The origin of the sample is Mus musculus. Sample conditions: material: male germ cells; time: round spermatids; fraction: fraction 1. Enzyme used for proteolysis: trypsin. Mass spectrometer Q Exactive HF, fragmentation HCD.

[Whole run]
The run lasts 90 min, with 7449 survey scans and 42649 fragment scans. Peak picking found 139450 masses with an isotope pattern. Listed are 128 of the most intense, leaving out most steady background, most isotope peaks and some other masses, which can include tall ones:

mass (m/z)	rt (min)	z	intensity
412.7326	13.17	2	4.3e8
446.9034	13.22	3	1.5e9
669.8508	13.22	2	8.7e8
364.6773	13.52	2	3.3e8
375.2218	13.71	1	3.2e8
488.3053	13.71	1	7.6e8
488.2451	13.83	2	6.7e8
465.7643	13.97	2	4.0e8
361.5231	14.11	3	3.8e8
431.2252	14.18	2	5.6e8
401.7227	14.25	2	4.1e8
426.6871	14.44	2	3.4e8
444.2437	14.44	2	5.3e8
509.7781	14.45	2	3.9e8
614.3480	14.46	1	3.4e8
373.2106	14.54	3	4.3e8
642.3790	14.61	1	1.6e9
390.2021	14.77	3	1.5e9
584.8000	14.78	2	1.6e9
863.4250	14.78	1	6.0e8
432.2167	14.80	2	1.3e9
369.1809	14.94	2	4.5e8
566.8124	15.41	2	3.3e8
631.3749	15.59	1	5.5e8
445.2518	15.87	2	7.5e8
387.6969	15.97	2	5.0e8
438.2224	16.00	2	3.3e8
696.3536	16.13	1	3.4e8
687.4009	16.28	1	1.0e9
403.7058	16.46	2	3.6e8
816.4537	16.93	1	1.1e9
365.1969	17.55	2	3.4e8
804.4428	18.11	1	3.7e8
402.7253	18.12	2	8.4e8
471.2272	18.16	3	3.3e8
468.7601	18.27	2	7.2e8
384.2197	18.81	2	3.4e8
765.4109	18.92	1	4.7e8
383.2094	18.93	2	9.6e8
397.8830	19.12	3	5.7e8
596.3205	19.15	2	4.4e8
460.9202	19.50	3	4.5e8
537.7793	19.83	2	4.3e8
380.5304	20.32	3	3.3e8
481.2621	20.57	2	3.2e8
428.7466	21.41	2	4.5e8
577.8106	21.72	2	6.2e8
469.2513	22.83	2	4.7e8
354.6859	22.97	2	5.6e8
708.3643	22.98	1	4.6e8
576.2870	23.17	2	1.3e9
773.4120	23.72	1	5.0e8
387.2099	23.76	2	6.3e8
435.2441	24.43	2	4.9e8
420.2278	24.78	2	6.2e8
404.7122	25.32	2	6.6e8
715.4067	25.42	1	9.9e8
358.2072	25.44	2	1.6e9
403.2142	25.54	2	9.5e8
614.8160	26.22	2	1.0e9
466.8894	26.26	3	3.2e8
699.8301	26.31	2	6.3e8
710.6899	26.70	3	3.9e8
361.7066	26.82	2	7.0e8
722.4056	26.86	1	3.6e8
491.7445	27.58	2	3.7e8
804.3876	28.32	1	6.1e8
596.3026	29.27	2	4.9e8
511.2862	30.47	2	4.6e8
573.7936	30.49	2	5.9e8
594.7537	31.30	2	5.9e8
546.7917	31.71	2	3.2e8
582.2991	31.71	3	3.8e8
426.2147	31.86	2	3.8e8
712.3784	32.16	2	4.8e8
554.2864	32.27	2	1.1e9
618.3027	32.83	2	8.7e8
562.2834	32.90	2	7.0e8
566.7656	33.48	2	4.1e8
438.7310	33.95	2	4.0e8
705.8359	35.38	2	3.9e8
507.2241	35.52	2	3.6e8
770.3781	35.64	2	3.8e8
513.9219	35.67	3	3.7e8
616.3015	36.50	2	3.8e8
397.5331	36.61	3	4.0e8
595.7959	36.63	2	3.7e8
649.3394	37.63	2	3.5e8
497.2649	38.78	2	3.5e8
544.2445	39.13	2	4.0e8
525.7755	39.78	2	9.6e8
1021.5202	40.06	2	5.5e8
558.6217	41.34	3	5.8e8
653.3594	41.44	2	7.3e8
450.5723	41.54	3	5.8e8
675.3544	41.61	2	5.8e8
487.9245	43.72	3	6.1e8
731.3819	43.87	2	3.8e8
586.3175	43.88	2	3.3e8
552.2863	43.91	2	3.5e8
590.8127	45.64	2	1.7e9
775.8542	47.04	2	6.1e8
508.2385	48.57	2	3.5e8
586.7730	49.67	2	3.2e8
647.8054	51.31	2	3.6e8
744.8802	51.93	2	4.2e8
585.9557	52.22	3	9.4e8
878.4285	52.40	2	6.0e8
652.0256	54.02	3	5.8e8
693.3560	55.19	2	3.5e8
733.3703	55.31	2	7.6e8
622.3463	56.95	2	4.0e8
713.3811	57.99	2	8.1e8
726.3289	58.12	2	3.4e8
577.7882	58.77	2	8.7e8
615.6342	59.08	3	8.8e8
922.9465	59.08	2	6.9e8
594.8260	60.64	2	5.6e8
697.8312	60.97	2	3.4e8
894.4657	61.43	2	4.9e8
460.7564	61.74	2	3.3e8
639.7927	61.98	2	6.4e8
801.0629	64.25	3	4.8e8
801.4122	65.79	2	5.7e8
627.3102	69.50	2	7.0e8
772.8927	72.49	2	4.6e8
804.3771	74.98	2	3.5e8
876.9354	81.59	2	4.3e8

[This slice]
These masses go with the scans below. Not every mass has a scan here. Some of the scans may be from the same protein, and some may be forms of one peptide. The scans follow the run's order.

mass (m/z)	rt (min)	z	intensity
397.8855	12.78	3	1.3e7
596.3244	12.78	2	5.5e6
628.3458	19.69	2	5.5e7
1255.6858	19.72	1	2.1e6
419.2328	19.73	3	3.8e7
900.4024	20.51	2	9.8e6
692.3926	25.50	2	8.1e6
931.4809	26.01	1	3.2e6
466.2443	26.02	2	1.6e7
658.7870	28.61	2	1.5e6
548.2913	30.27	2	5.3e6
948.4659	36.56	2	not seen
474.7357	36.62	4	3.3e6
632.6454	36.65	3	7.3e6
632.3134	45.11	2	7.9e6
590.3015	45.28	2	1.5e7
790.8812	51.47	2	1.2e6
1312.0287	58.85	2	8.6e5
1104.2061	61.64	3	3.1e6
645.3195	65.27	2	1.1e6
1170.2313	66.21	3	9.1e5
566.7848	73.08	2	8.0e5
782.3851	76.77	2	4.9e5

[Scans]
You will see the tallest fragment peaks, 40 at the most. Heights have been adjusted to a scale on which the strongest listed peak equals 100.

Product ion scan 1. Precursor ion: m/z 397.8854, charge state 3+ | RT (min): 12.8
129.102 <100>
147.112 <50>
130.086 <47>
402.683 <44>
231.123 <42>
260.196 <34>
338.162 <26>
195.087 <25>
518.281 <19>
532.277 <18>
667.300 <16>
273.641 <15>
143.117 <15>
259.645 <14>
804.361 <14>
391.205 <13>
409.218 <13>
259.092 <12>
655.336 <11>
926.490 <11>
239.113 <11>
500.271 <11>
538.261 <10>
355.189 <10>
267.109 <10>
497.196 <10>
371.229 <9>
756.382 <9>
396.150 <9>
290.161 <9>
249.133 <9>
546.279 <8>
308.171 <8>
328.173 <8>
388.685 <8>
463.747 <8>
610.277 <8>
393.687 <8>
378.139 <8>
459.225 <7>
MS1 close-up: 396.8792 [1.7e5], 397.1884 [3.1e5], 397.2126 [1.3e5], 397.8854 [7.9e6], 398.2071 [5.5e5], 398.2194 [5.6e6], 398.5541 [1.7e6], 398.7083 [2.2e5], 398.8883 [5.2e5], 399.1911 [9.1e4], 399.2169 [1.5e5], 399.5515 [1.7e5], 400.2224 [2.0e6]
Ion assignments: 147.11 (y1 +K), 260.20 (y2 +L), 518.28 (y4 +EE), 259.65 (y4++), 655.34 (y5 +H), 328.17 (y5++), 756.38 (y6 +T), 926.49 (y8 +GL), 463.75 (y8++), 532.28 (y9++ +H), 355.19 (y9+++), 129.10 (y1-H2O), 130.09 (y1-NH3), 371.23 (y3-H2O), 500.27 (y4-H2O), 249.13 (b2-NH3), 308.17 (internal HGL), 378.14 (internal HEE-H2O), 396.15 (internal HEE), 409.22 (internal HGLT), 497.20 (internal THEE)
Candidate sequences: {"KHGLTHEELK": "99%"}

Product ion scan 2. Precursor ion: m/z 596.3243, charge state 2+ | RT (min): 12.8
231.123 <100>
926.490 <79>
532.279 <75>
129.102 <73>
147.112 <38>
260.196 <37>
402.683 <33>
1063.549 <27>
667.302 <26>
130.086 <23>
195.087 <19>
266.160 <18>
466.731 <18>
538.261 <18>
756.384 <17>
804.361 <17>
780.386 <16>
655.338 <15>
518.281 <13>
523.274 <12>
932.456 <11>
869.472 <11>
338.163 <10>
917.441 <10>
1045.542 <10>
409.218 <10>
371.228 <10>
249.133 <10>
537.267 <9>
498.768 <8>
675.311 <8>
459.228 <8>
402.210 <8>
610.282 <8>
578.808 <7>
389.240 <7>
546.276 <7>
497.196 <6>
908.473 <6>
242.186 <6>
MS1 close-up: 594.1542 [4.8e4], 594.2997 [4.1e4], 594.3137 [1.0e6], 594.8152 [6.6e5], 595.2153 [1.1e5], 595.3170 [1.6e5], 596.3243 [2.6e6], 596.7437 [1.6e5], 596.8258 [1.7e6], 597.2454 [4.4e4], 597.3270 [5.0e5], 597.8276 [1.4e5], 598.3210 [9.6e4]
The same neutral mass as scan 1, in a different charge state and at about the same time. Recurring here: that scan's y1, y2, y4, y5, y6, y8 and y9++.
Ion assignments: 147.11 (y1 +K), 260.20 (y2 +L), 389.24 (y3 +E), 518.28 (y4 +E), 655.34 (y5 +H), 756.38 (y6 +T), 869.47 (y7 +L), 926.49 (y8 +G), 1063.55 (y9 +H), 532.28 (y9++), 266.16 (b2 +KH), 402.21 (b7++), 932.46 (b8 +E), 466.73 (b8++), 1045.54 (b9 +L), 523.27 (b9++), 129.10 (y1-H2O), 130.09 (y1-NH3), 242.19 (y2-H2O), 371.23 (y3-H2O), 908.47 (y8-H2O), 249.13 (b2-NH3), 195.09 (internal HG), 409.22 (internal HGLT), 497.20 (internal THEE)
Candidate sequences: {"KHGLTHEELK": "99%"}

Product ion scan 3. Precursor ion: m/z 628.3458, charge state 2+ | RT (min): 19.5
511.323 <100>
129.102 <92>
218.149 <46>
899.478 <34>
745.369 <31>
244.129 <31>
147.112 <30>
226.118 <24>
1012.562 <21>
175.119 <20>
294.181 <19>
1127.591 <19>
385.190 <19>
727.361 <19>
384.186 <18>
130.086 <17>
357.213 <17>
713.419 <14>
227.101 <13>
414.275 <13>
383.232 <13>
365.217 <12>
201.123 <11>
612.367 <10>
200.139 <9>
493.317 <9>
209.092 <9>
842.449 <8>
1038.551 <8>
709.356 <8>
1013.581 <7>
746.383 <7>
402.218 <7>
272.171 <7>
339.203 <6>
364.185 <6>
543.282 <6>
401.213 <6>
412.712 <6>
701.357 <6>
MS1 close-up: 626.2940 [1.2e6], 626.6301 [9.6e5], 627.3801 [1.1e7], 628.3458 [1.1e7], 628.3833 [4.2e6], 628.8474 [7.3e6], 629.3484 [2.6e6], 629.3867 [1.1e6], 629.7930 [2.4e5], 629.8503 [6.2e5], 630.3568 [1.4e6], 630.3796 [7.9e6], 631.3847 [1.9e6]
Ion assignments: 147.11 (y1 +K), 218.15 (y2 +A), 414.28 (y4 +PV), 511.32 (y5 +P), 612.37 (y6 +T), 713.42 (y7 +T), 842.45 (y8 +E), 899.48 (y9 +G), 1012.56 (y10 +I), 1127.59 (y11 +D), 244.13 (b2 +KD), 357.21 (b3 +I), 543.28 (b5 +GE), 745.37 (b7 +TT), 1038.55 (b10 +PPV), 129.10 (y1-H2O), 130.09 (y1-NH3), 200.14 (y2-H2O), 201.12 (y2-NH3), 226.12 (b2-H2O), 227.10 (b2-NH3), 339.20 (b3-H2O), 727.36 (b7-H2O), 364.19 (b7-H2O++), 412.71 (b8-H2O++), 294.18 (internal PPV), 365.22 (internal PPVA)
Candidate sequences: {"KDIGETTPPVAK": "99%"}

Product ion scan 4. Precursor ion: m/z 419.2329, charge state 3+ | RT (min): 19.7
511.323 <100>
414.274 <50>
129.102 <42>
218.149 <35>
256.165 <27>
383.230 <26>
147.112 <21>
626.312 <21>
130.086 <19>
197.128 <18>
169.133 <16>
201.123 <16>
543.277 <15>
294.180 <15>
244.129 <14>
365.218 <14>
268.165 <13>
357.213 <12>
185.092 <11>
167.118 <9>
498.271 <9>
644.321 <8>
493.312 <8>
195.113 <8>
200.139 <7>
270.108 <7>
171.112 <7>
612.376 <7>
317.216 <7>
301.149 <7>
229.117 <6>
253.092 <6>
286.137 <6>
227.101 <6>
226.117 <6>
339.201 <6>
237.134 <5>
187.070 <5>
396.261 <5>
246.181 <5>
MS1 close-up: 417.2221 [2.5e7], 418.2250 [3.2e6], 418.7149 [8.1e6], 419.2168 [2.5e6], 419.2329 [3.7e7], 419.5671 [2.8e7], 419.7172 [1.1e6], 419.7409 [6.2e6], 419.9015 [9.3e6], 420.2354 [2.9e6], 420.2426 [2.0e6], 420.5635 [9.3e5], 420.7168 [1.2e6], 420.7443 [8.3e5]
The same neutral mass as scan 3, at another charge and at about the same time. Recurring here: scan 3's b2, b3, b5, y1, y2, y4, y5 and y6.
Ion assignments: 147.11 (y1 +K), 218.15 (y2 +A), 317.22 (y3 +V), 414.27 (y4 +P), 511.32 (y5 +P), 256.17 (y5++), 612.38 (y6 +T), 244.13 (b2 +KD), 357.21 (b3 +I), 543.28 (b5 +GE), 644.32 (b6 +T), 129.10 (y1-H2O), 130.09 (y1-NH3), 200.14 (y2-H2O), 201.12 (y2-NH3), 396.26 (y4-H2O), 498.27 (y10-NH3++), 226.12 (b2-H2O), 227.10 (b2-NH3), 339.20 (b3-H2O), 626.31 (b6-H2O), 167.12 (internal PP-CO), 169.13 (internal PV-CO), 171.11 (internal IG), 187.07 (internal GE), 195.11 (internal PP), 197.13 (internal PV), 229.12 (internal DI), 268.17 (internal PVA), 286.14 (internal DIG), 294.18 (internal PPV), 365.22 (internal PPVA)
Candidate sequences: {"KDIGETTPPVAK": "99%"}

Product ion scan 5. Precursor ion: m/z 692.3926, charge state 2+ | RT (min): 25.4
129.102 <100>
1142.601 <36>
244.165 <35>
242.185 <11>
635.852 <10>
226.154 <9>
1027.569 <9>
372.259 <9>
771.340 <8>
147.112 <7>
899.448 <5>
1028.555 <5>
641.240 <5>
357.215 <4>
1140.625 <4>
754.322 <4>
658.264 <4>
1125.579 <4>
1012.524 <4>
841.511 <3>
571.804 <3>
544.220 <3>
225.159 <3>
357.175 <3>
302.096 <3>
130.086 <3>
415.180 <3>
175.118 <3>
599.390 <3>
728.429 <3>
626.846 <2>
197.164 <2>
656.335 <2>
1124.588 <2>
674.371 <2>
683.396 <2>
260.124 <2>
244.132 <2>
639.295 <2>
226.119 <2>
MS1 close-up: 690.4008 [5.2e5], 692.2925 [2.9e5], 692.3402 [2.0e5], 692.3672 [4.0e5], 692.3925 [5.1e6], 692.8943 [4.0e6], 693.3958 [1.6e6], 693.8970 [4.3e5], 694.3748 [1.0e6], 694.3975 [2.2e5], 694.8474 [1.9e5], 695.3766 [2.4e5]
Ion assignments: 147.11 (y1 +K), 244.17 (y2 +P), 1142.60 (y10), 571.80 (y10++), 635.85 (y11++ +K), 242.19 (b2 +LK), 1140.63 (b10), 129.10 (y1-H2O), 130.09 (y1-NH3), 226.15 (y2-H2O), 1124.59 (y10-H2O), 1125.58 (y10-NH3), 626.85 (y11-H2O++), 225.16 (b2-NH3), 357.22 (internal VEK)
Candidate sequences: {"LKEDVEKNLAPK": "80%"}

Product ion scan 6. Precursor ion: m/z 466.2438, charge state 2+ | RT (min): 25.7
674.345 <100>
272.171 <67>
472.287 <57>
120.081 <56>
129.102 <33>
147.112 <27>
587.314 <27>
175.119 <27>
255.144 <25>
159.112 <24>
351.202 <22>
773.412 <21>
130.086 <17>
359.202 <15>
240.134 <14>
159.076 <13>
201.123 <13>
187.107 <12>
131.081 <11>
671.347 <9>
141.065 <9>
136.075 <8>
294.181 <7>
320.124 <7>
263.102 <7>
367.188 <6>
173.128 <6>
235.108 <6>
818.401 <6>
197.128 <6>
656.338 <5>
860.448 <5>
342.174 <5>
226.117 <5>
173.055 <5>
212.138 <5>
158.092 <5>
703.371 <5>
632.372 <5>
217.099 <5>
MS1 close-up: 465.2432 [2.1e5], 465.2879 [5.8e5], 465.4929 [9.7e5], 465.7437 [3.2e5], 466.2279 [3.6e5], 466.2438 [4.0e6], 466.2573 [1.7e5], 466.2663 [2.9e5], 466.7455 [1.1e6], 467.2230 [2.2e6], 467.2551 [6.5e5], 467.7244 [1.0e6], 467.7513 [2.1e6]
Ion assignments: 175.12 (y1 +R), 272.17 (y2 +P), 359.20 (y3 +S), 472.29 (y4 +L), 587.31 (y5 +D), 674.35 (y6 +S), 773.41 (y7 +V), 860.45 (y8 +S), 159.08 (b2 +AS), 158.09 (y1-NH3), 255.14 (y2-NH3), 342.17 (y3-NH3), 656.34 (y6-H2O), 141.07 (b2-H2O), 240.13 (b3-H2O), 131.08 (a2), 159.11 (internal SV-CO), 173.13 (internal LS-CO), 187.11 (internal SV), 201.12 (internal LS)
Candidate sequences: {"ASVSDLSPR": "99%"}

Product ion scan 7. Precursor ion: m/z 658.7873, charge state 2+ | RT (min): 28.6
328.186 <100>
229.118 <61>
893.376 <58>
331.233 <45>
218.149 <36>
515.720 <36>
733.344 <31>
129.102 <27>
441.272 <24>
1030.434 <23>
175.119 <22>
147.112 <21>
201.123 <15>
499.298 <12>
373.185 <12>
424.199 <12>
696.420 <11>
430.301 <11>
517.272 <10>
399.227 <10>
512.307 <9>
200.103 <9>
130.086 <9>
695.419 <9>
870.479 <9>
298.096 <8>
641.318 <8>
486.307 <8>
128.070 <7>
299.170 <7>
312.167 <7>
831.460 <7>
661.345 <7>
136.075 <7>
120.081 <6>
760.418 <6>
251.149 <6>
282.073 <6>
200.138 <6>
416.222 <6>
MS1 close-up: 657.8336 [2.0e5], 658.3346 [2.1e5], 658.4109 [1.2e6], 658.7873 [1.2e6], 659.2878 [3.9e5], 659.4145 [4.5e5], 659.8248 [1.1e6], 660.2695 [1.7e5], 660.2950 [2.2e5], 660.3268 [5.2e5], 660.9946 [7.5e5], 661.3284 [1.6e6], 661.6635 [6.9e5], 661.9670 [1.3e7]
Ion assignments: 175.12 (y1 +R), 416.22 (y4 +SPG), 517.27 (y5 +T), 733.34 (y7 +SE), 893.38 (y8 +C[Carbamidomethyl]), 1030.43 (y9 +H), 515.72 (y9++), 424.20 (b3 +[Acetyl]-MIH), 312.17 (y3-NH3)
Candidate sequences: {"[Acetyl]-MIHC[Carbamidomethyl]SETSPGR": "99%"}

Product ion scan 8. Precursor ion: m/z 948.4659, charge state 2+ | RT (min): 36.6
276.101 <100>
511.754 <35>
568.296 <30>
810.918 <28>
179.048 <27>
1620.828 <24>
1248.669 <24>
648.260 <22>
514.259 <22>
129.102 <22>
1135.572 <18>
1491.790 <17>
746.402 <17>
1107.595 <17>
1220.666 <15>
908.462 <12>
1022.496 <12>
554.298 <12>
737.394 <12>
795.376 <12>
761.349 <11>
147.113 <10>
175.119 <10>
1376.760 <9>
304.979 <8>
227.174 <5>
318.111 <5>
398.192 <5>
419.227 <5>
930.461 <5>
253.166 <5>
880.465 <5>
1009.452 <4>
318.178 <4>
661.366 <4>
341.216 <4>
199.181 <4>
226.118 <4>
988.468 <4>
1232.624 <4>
Ion assignments: 179.05 (y1 +C[Carbamidomethyl]), 276.10 (y2 +P), 648.26 (y5 +KDE), 761.35 (y6 +I), 988.47 (y8 +NI), 514.26 (b4), 795.38 (b7 +GSH), 908.46 (b8 +I), 1022.50 (b9 +N), 511.75 (b9++), 1135.57 (b10 +I), 568.30 (b10++), 1248.67 (b11 +I), 1376.76 (b12 +K), 1491.79 (b13 +D), 746.40 (b13++), 1620.83 (b14 +E), 810.92 (b14++), 253.17 (b2-NH3), 737.39 (b13-H2O++), 880.47 (a8), 1107.60 (a10), 1220.67 (a11), 199.18 (internal II-CO), 227.17 (internal II), 341.22 (internal INI)
Candidate sequences: {"IREDGSHINIIKDEPC[Carbamidomethyl]": "99%"}

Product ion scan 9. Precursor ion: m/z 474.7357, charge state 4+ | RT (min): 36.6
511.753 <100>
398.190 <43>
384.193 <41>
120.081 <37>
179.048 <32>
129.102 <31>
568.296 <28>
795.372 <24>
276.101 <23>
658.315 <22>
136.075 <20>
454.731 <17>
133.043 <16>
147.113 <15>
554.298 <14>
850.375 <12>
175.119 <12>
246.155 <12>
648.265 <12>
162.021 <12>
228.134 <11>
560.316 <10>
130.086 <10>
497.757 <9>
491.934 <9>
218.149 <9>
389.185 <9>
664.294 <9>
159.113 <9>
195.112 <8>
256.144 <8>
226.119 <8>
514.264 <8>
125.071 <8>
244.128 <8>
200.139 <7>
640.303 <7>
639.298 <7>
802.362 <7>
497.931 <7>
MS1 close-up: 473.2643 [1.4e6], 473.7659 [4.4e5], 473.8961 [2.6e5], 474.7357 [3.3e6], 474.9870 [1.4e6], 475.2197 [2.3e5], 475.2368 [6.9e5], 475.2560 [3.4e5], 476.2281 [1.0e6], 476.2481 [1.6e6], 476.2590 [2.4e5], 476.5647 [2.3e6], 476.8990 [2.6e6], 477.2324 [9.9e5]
Same neutral mass as scan 8, in a different charge state and at about the same time. Recurring here: scan 8's b4, b7, b9++, b10++, y1, y2 and y5.
Ion assignments: 179.05 (y1 +C[Carbamidomethyl]), 276.10 (y2 +P), 648.27 (y5 +KDE), 514.26 (b4), 658.32 (b6 +GS), 795.37 (b7 +H), 398.19 (b7++), 454.73 (b8++ +I), 511.75 (b9++ +N), 568.30 (b10++ +I), 497.93 (b13+++ +IKD), 640.30 (b6-H2O), 389.19 (b7-H2O++), 200.14 (internal IN-CO), 228.13 (internal IN), 244.13 (internal KD), 133.04 (Imm-C(cam))
Candidate sequences: {"IREDGSHINIIKDEPC[Carbamidomethyl]": "99%"}

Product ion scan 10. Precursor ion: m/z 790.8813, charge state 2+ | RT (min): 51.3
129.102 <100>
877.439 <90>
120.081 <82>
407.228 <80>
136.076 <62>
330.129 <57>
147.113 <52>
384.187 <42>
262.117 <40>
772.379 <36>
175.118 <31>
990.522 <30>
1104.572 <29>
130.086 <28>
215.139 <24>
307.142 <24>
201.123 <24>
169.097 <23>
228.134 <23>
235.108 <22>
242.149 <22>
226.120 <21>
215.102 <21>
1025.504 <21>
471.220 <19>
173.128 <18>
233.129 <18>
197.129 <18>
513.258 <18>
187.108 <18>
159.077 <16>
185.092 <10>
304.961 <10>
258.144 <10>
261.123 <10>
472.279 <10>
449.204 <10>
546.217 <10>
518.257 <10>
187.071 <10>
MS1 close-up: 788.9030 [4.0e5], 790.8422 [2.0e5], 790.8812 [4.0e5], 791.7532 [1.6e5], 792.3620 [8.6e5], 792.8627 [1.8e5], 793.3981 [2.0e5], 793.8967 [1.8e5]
Ion assignments: 147.11 (y1 +K), 407.23 (y3 +PY), 877.44 (y8), 990.52 (y9 +L), 1104.57 (y10 +N), 215.10 (b2 +VN[Deamidated]), 330.13 (b3 +D), 129.10 (y1-H2O), 130.09 (y1-NH3), 518.26 (y4-NH3), 187.11 (a2), 159.08 (internal GT), 173.13 (internal LS-CO), 185.09 (internal SP), 201.12 (internal LS), 226.12 (internal QP), 228.13 (internal NL), 233.13 (internal PY-CO), 261.12 (internal PY), 262.12 (internal FN), 384.19 (internal PGTQ), 120.08 (Imm-F), 136.08 (Imm-Y)
Candidate sequences: {"VN[Deamidated]DFNLSPGTQPYK": "98%"}

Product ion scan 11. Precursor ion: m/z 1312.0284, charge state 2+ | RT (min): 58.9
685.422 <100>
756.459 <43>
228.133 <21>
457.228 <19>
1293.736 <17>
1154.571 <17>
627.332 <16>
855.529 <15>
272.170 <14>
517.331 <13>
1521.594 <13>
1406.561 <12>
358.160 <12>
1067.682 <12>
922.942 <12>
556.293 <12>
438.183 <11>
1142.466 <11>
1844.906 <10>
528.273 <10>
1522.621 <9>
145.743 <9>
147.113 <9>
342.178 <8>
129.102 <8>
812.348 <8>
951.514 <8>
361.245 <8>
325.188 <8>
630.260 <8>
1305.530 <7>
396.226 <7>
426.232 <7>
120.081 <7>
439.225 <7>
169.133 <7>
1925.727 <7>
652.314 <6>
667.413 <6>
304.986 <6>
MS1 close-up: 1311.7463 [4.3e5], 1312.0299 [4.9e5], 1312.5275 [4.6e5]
Ion assignments: 147.11 (y1 +K), 438.18 (y3 +C[Carbamidomethyl]M), 652.31 (y5 +TL), 812.35 (y6 +C[Carbamidomethyl]), 1142.47 (y9 +SNE), 1305.53 (y10 +Y), 1406.56 (y11 +T), 1521.59 (y12 +N[Deamidated]), 1925.73 (y16), 228.13 (b2 +NL), 342.18 (b3 +N), 439.23 (b4 +P), 129.10 (y1-H2O), 325.19 (internal LNP)
Candidate sequences: {"NLNPVC[Carbamidomethyl]GTDMN[Deamidated]TYSNEC[Carbamidomethyl]TLC[Carbamidomethyl]MK": "98%"}

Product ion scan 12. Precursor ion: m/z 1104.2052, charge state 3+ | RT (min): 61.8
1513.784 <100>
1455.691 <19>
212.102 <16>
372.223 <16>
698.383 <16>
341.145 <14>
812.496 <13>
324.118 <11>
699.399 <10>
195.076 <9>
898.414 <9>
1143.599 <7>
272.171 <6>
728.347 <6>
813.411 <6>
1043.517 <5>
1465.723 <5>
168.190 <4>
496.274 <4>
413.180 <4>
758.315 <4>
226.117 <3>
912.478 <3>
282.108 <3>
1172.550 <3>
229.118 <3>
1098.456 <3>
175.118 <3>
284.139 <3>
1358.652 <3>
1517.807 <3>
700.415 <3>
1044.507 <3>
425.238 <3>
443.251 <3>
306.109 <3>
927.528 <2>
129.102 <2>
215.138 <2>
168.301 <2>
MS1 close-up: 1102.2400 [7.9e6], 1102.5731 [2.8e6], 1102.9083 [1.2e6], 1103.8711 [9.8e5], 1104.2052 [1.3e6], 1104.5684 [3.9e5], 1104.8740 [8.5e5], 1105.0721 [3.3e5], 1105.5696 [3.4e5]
Ion assignments: -
Candidate sequences: none found

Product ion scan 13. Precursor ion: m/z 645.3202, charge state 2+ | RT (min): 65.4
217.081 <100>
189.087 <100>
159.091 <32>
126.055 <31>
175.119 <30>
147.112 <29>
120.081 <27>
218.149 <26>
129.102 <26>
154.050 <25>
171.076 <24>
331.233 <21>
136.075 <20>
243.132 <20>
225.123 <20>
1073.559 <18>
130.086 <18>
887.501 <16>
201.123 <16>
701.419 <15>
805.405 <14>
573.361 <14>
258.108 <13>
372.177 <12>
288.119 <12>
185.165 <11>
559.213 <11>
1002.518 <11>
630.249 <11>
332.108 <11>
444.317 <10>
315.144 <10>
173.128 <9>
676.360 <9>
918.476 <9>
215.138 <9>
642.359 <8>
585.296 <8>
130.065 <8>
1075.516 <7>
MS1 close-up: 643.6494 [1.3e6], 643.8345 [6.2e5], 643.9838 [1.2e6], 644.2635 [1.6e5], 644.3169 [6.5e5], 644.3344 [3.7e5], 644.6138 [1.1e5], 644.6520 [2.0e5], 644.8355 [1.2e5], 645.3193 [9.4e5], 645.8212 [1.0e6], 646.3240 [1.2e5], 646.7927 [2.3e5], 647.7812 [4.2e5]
Ion assignments: 147.11 (y1 +K), 218.15 (y2 +A), 331.23 (y3 +L), 444.32 (y4 +I), 573.36 (y5 +E), 701.42 (y6 +Q), 887.50 (y7 +W), 1002.52 (y8 +D), 1073.56 (y9 +A), 217.08 (b2 +SE), 288.12 (b3 +A), 129.10 (y1-H2O), 130.09 (y1-NH3), 201.12 (y2-NH3), 189.09 (a2), 215.14 (internal EI-CO), 225.12 (internal EI-H2O), 243.13 (internal EI), 258.11 (internal QE), 315.14 (internal WQ), 559.21 (internal DWQE), 159.09 (Imm-W)
Candidate sequences: {"SEADWQEILAK": "99%"}

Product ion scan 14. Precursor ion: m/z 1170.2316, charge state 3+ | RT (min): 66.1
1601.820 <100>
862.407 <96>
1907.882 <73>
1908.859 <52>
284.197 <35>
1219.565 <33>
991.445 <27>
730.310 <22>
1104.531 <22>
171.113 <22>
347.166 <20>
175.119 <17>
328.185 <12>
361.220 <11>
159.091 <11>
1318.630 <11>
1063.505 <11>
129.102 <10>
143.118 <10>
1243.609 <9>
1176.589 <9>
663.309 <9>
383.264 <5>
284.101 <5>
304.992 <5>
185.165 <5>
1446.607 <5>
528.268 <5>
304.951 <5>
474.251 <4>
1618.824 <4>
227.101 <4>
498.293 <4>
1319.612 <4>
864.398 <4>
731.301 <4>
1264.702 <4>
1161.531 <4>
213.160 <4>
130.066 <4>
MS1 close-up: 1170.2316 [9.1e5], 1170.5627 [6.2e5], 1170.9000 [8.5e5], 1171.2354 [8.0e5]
Ion assignments: -
Candidate sequences: no reliable match

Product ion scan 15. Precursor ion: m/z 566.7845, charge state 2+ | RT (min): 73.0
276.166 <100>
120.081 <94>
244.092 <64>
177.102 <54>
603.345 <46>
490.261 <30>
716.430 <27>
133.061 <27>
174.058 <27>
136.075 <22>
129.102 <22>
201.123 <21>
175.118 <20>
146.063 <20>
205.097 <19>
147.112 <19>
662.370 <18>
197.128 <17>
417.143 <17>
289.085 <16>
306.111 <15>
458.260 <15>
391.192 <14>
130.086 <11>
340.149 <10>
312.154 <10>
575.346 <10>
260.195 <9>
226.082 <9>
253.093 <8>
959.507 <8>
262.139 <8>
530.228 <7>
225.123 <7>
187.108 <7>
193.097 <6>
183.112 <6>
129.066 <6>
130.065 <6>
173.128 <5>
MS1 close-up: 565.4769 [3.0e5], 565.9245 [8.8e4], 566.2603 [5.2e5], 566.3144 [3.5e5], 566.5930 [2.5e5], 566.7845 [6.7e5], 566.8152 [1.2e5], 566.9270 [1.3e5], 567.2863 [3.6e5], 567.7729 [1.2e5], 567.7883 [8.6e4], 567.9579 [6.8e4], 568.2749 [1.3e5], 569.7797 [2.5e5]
Ion assignments: 175.12 (y1 +R), 276.17 (y2 +T), 391.19 (y3 +D), 490.26 (y4 +V), 603.35 (y5 +I), 716.43 (y6 +L), 959.51 (y8 +DQ), 174.06 (b1 +[Acetyl]-M), 289.09 (b2 +D), 417.14 (b3 +Q), 530.23 (b4 +L), 146.06 (a1)
Candidate sequences: {"[Acetyl]-MDQLIVDTR": "99%"}

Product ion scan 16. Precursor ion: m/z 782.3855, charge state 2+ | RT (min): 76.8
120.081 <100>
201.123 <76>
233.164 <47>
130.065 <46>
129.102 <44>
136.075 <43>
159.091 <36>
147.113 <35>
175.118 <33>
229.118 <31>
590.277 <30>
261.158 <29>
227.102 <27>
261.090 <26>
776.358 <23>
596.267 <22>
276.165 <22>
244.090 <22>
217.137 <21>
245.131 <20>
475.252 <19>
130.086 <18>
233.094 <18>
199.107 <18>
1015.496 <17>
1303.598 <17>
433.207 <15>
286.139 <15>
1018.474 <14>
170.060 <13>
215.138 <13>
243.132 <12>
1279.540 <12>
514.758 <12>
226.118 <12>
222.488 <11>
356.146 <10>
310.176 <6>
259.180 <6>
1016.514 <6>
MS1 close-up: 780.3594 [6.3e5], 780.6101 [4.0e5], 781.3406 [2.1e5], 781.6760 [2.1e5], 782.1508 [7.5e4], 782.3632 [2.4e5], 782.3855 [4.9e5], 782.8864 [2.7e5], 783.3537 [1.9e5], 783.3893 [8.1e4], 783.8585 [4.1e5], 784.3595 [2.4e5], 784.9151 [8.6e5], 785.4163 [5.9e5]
Ion assignments: 147.11 (y1 +K), 475.25 (y4 +QAE), 590.28 (y5 +N[Deamidated]), 776.36 (y6 +W), 1018.47 (y8 +EI), 1303.60 (y11 +GDI), 261.16 (b2 +FL), 433.21 (b4 +GD), 129.10 (y1-H2O), 130.09 (y1-NH3), 233.16 (a2), 286.14 (internal LGD), 120.08 (Imm-F), 159.09 (Imm-W)
Candidate sequences: {"FLGDIEIWN[Deamidated]QAEK": "99%"}

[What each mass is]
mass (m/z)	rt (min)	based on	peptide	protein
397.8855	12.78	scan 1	KHGLTHEELK	Thrap3
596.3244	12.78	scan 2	KHGLTHEELK	Thrap3
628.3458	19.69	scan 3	KDIGETTPPVAK	Tsga8
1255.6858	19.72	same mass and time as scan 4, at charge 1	KDIGETTPPVAK	Tsga8
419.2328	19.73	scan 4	KDIGETTPPVAK	Tsga8
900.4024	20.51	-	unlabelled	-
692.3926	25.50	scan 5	LKEDVEKNLAPK (uncertain)	-
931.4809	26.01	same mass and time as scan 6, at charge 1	ASVSDLSPR	Thrap3
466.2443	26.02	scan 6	ASVSDLSPR	Thrap3
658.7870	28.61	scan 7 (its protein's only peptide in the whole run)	[Acetyl]-MIHC[Carbamidomethyl]SETSPGR	Creb3l4 (rests on one peptide)
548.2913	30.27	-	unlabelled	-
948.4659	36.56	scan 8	IREDGSHINIIKDEPC[Carbamidomethyl]	Spink2
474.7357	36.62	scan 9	IREDGSHINIIKDEPC[Carbamidomethyl]	Spink2
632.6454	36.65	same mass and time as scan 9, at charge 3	IREDGSHINIIKDEPC[Carbamidomethyl]	Spink2
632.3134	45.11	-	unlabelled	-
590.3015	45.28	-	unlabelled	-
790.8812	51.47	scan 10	VN[Deamidated]DFNLSPGTQPYK	Eif2a
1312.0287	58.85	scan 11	NLNPVC[Carbamidomethyl]GTDMN[Deamidated]TYSNEC[Carbamidomethyl]TLC[Carbamidomethyl]MK	Spink2
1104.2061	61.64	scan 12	unlabelled	-
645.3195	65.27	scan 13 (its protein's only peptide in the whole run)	SEADWQEILAK	Sfmbt1 (rests on one peptide)
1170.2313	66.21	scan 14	unlabelled	-
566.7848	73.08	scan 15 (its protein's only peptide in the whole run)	[Acetyl]-MDQLIVDTR	Samt1 (rests on one peptide)
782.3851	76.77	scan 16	FLGDIEIWN[Deamidated]QAEK	Tars1

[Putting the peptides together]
- Scans 1, 2 and 6: 2 peptides of Thyroid hormone receptor-associated protein 3 (Thrap3, Q569Z6). These scans cover residues 237-245 and 685-694 of its 951 residues.
- Scans 8, 9 and 11: 2 peptides of Serine protease inhibitor Kazal-type 2 (Spink2, Q8BMY7). These scans cover residues 49-86 of its 86 residues.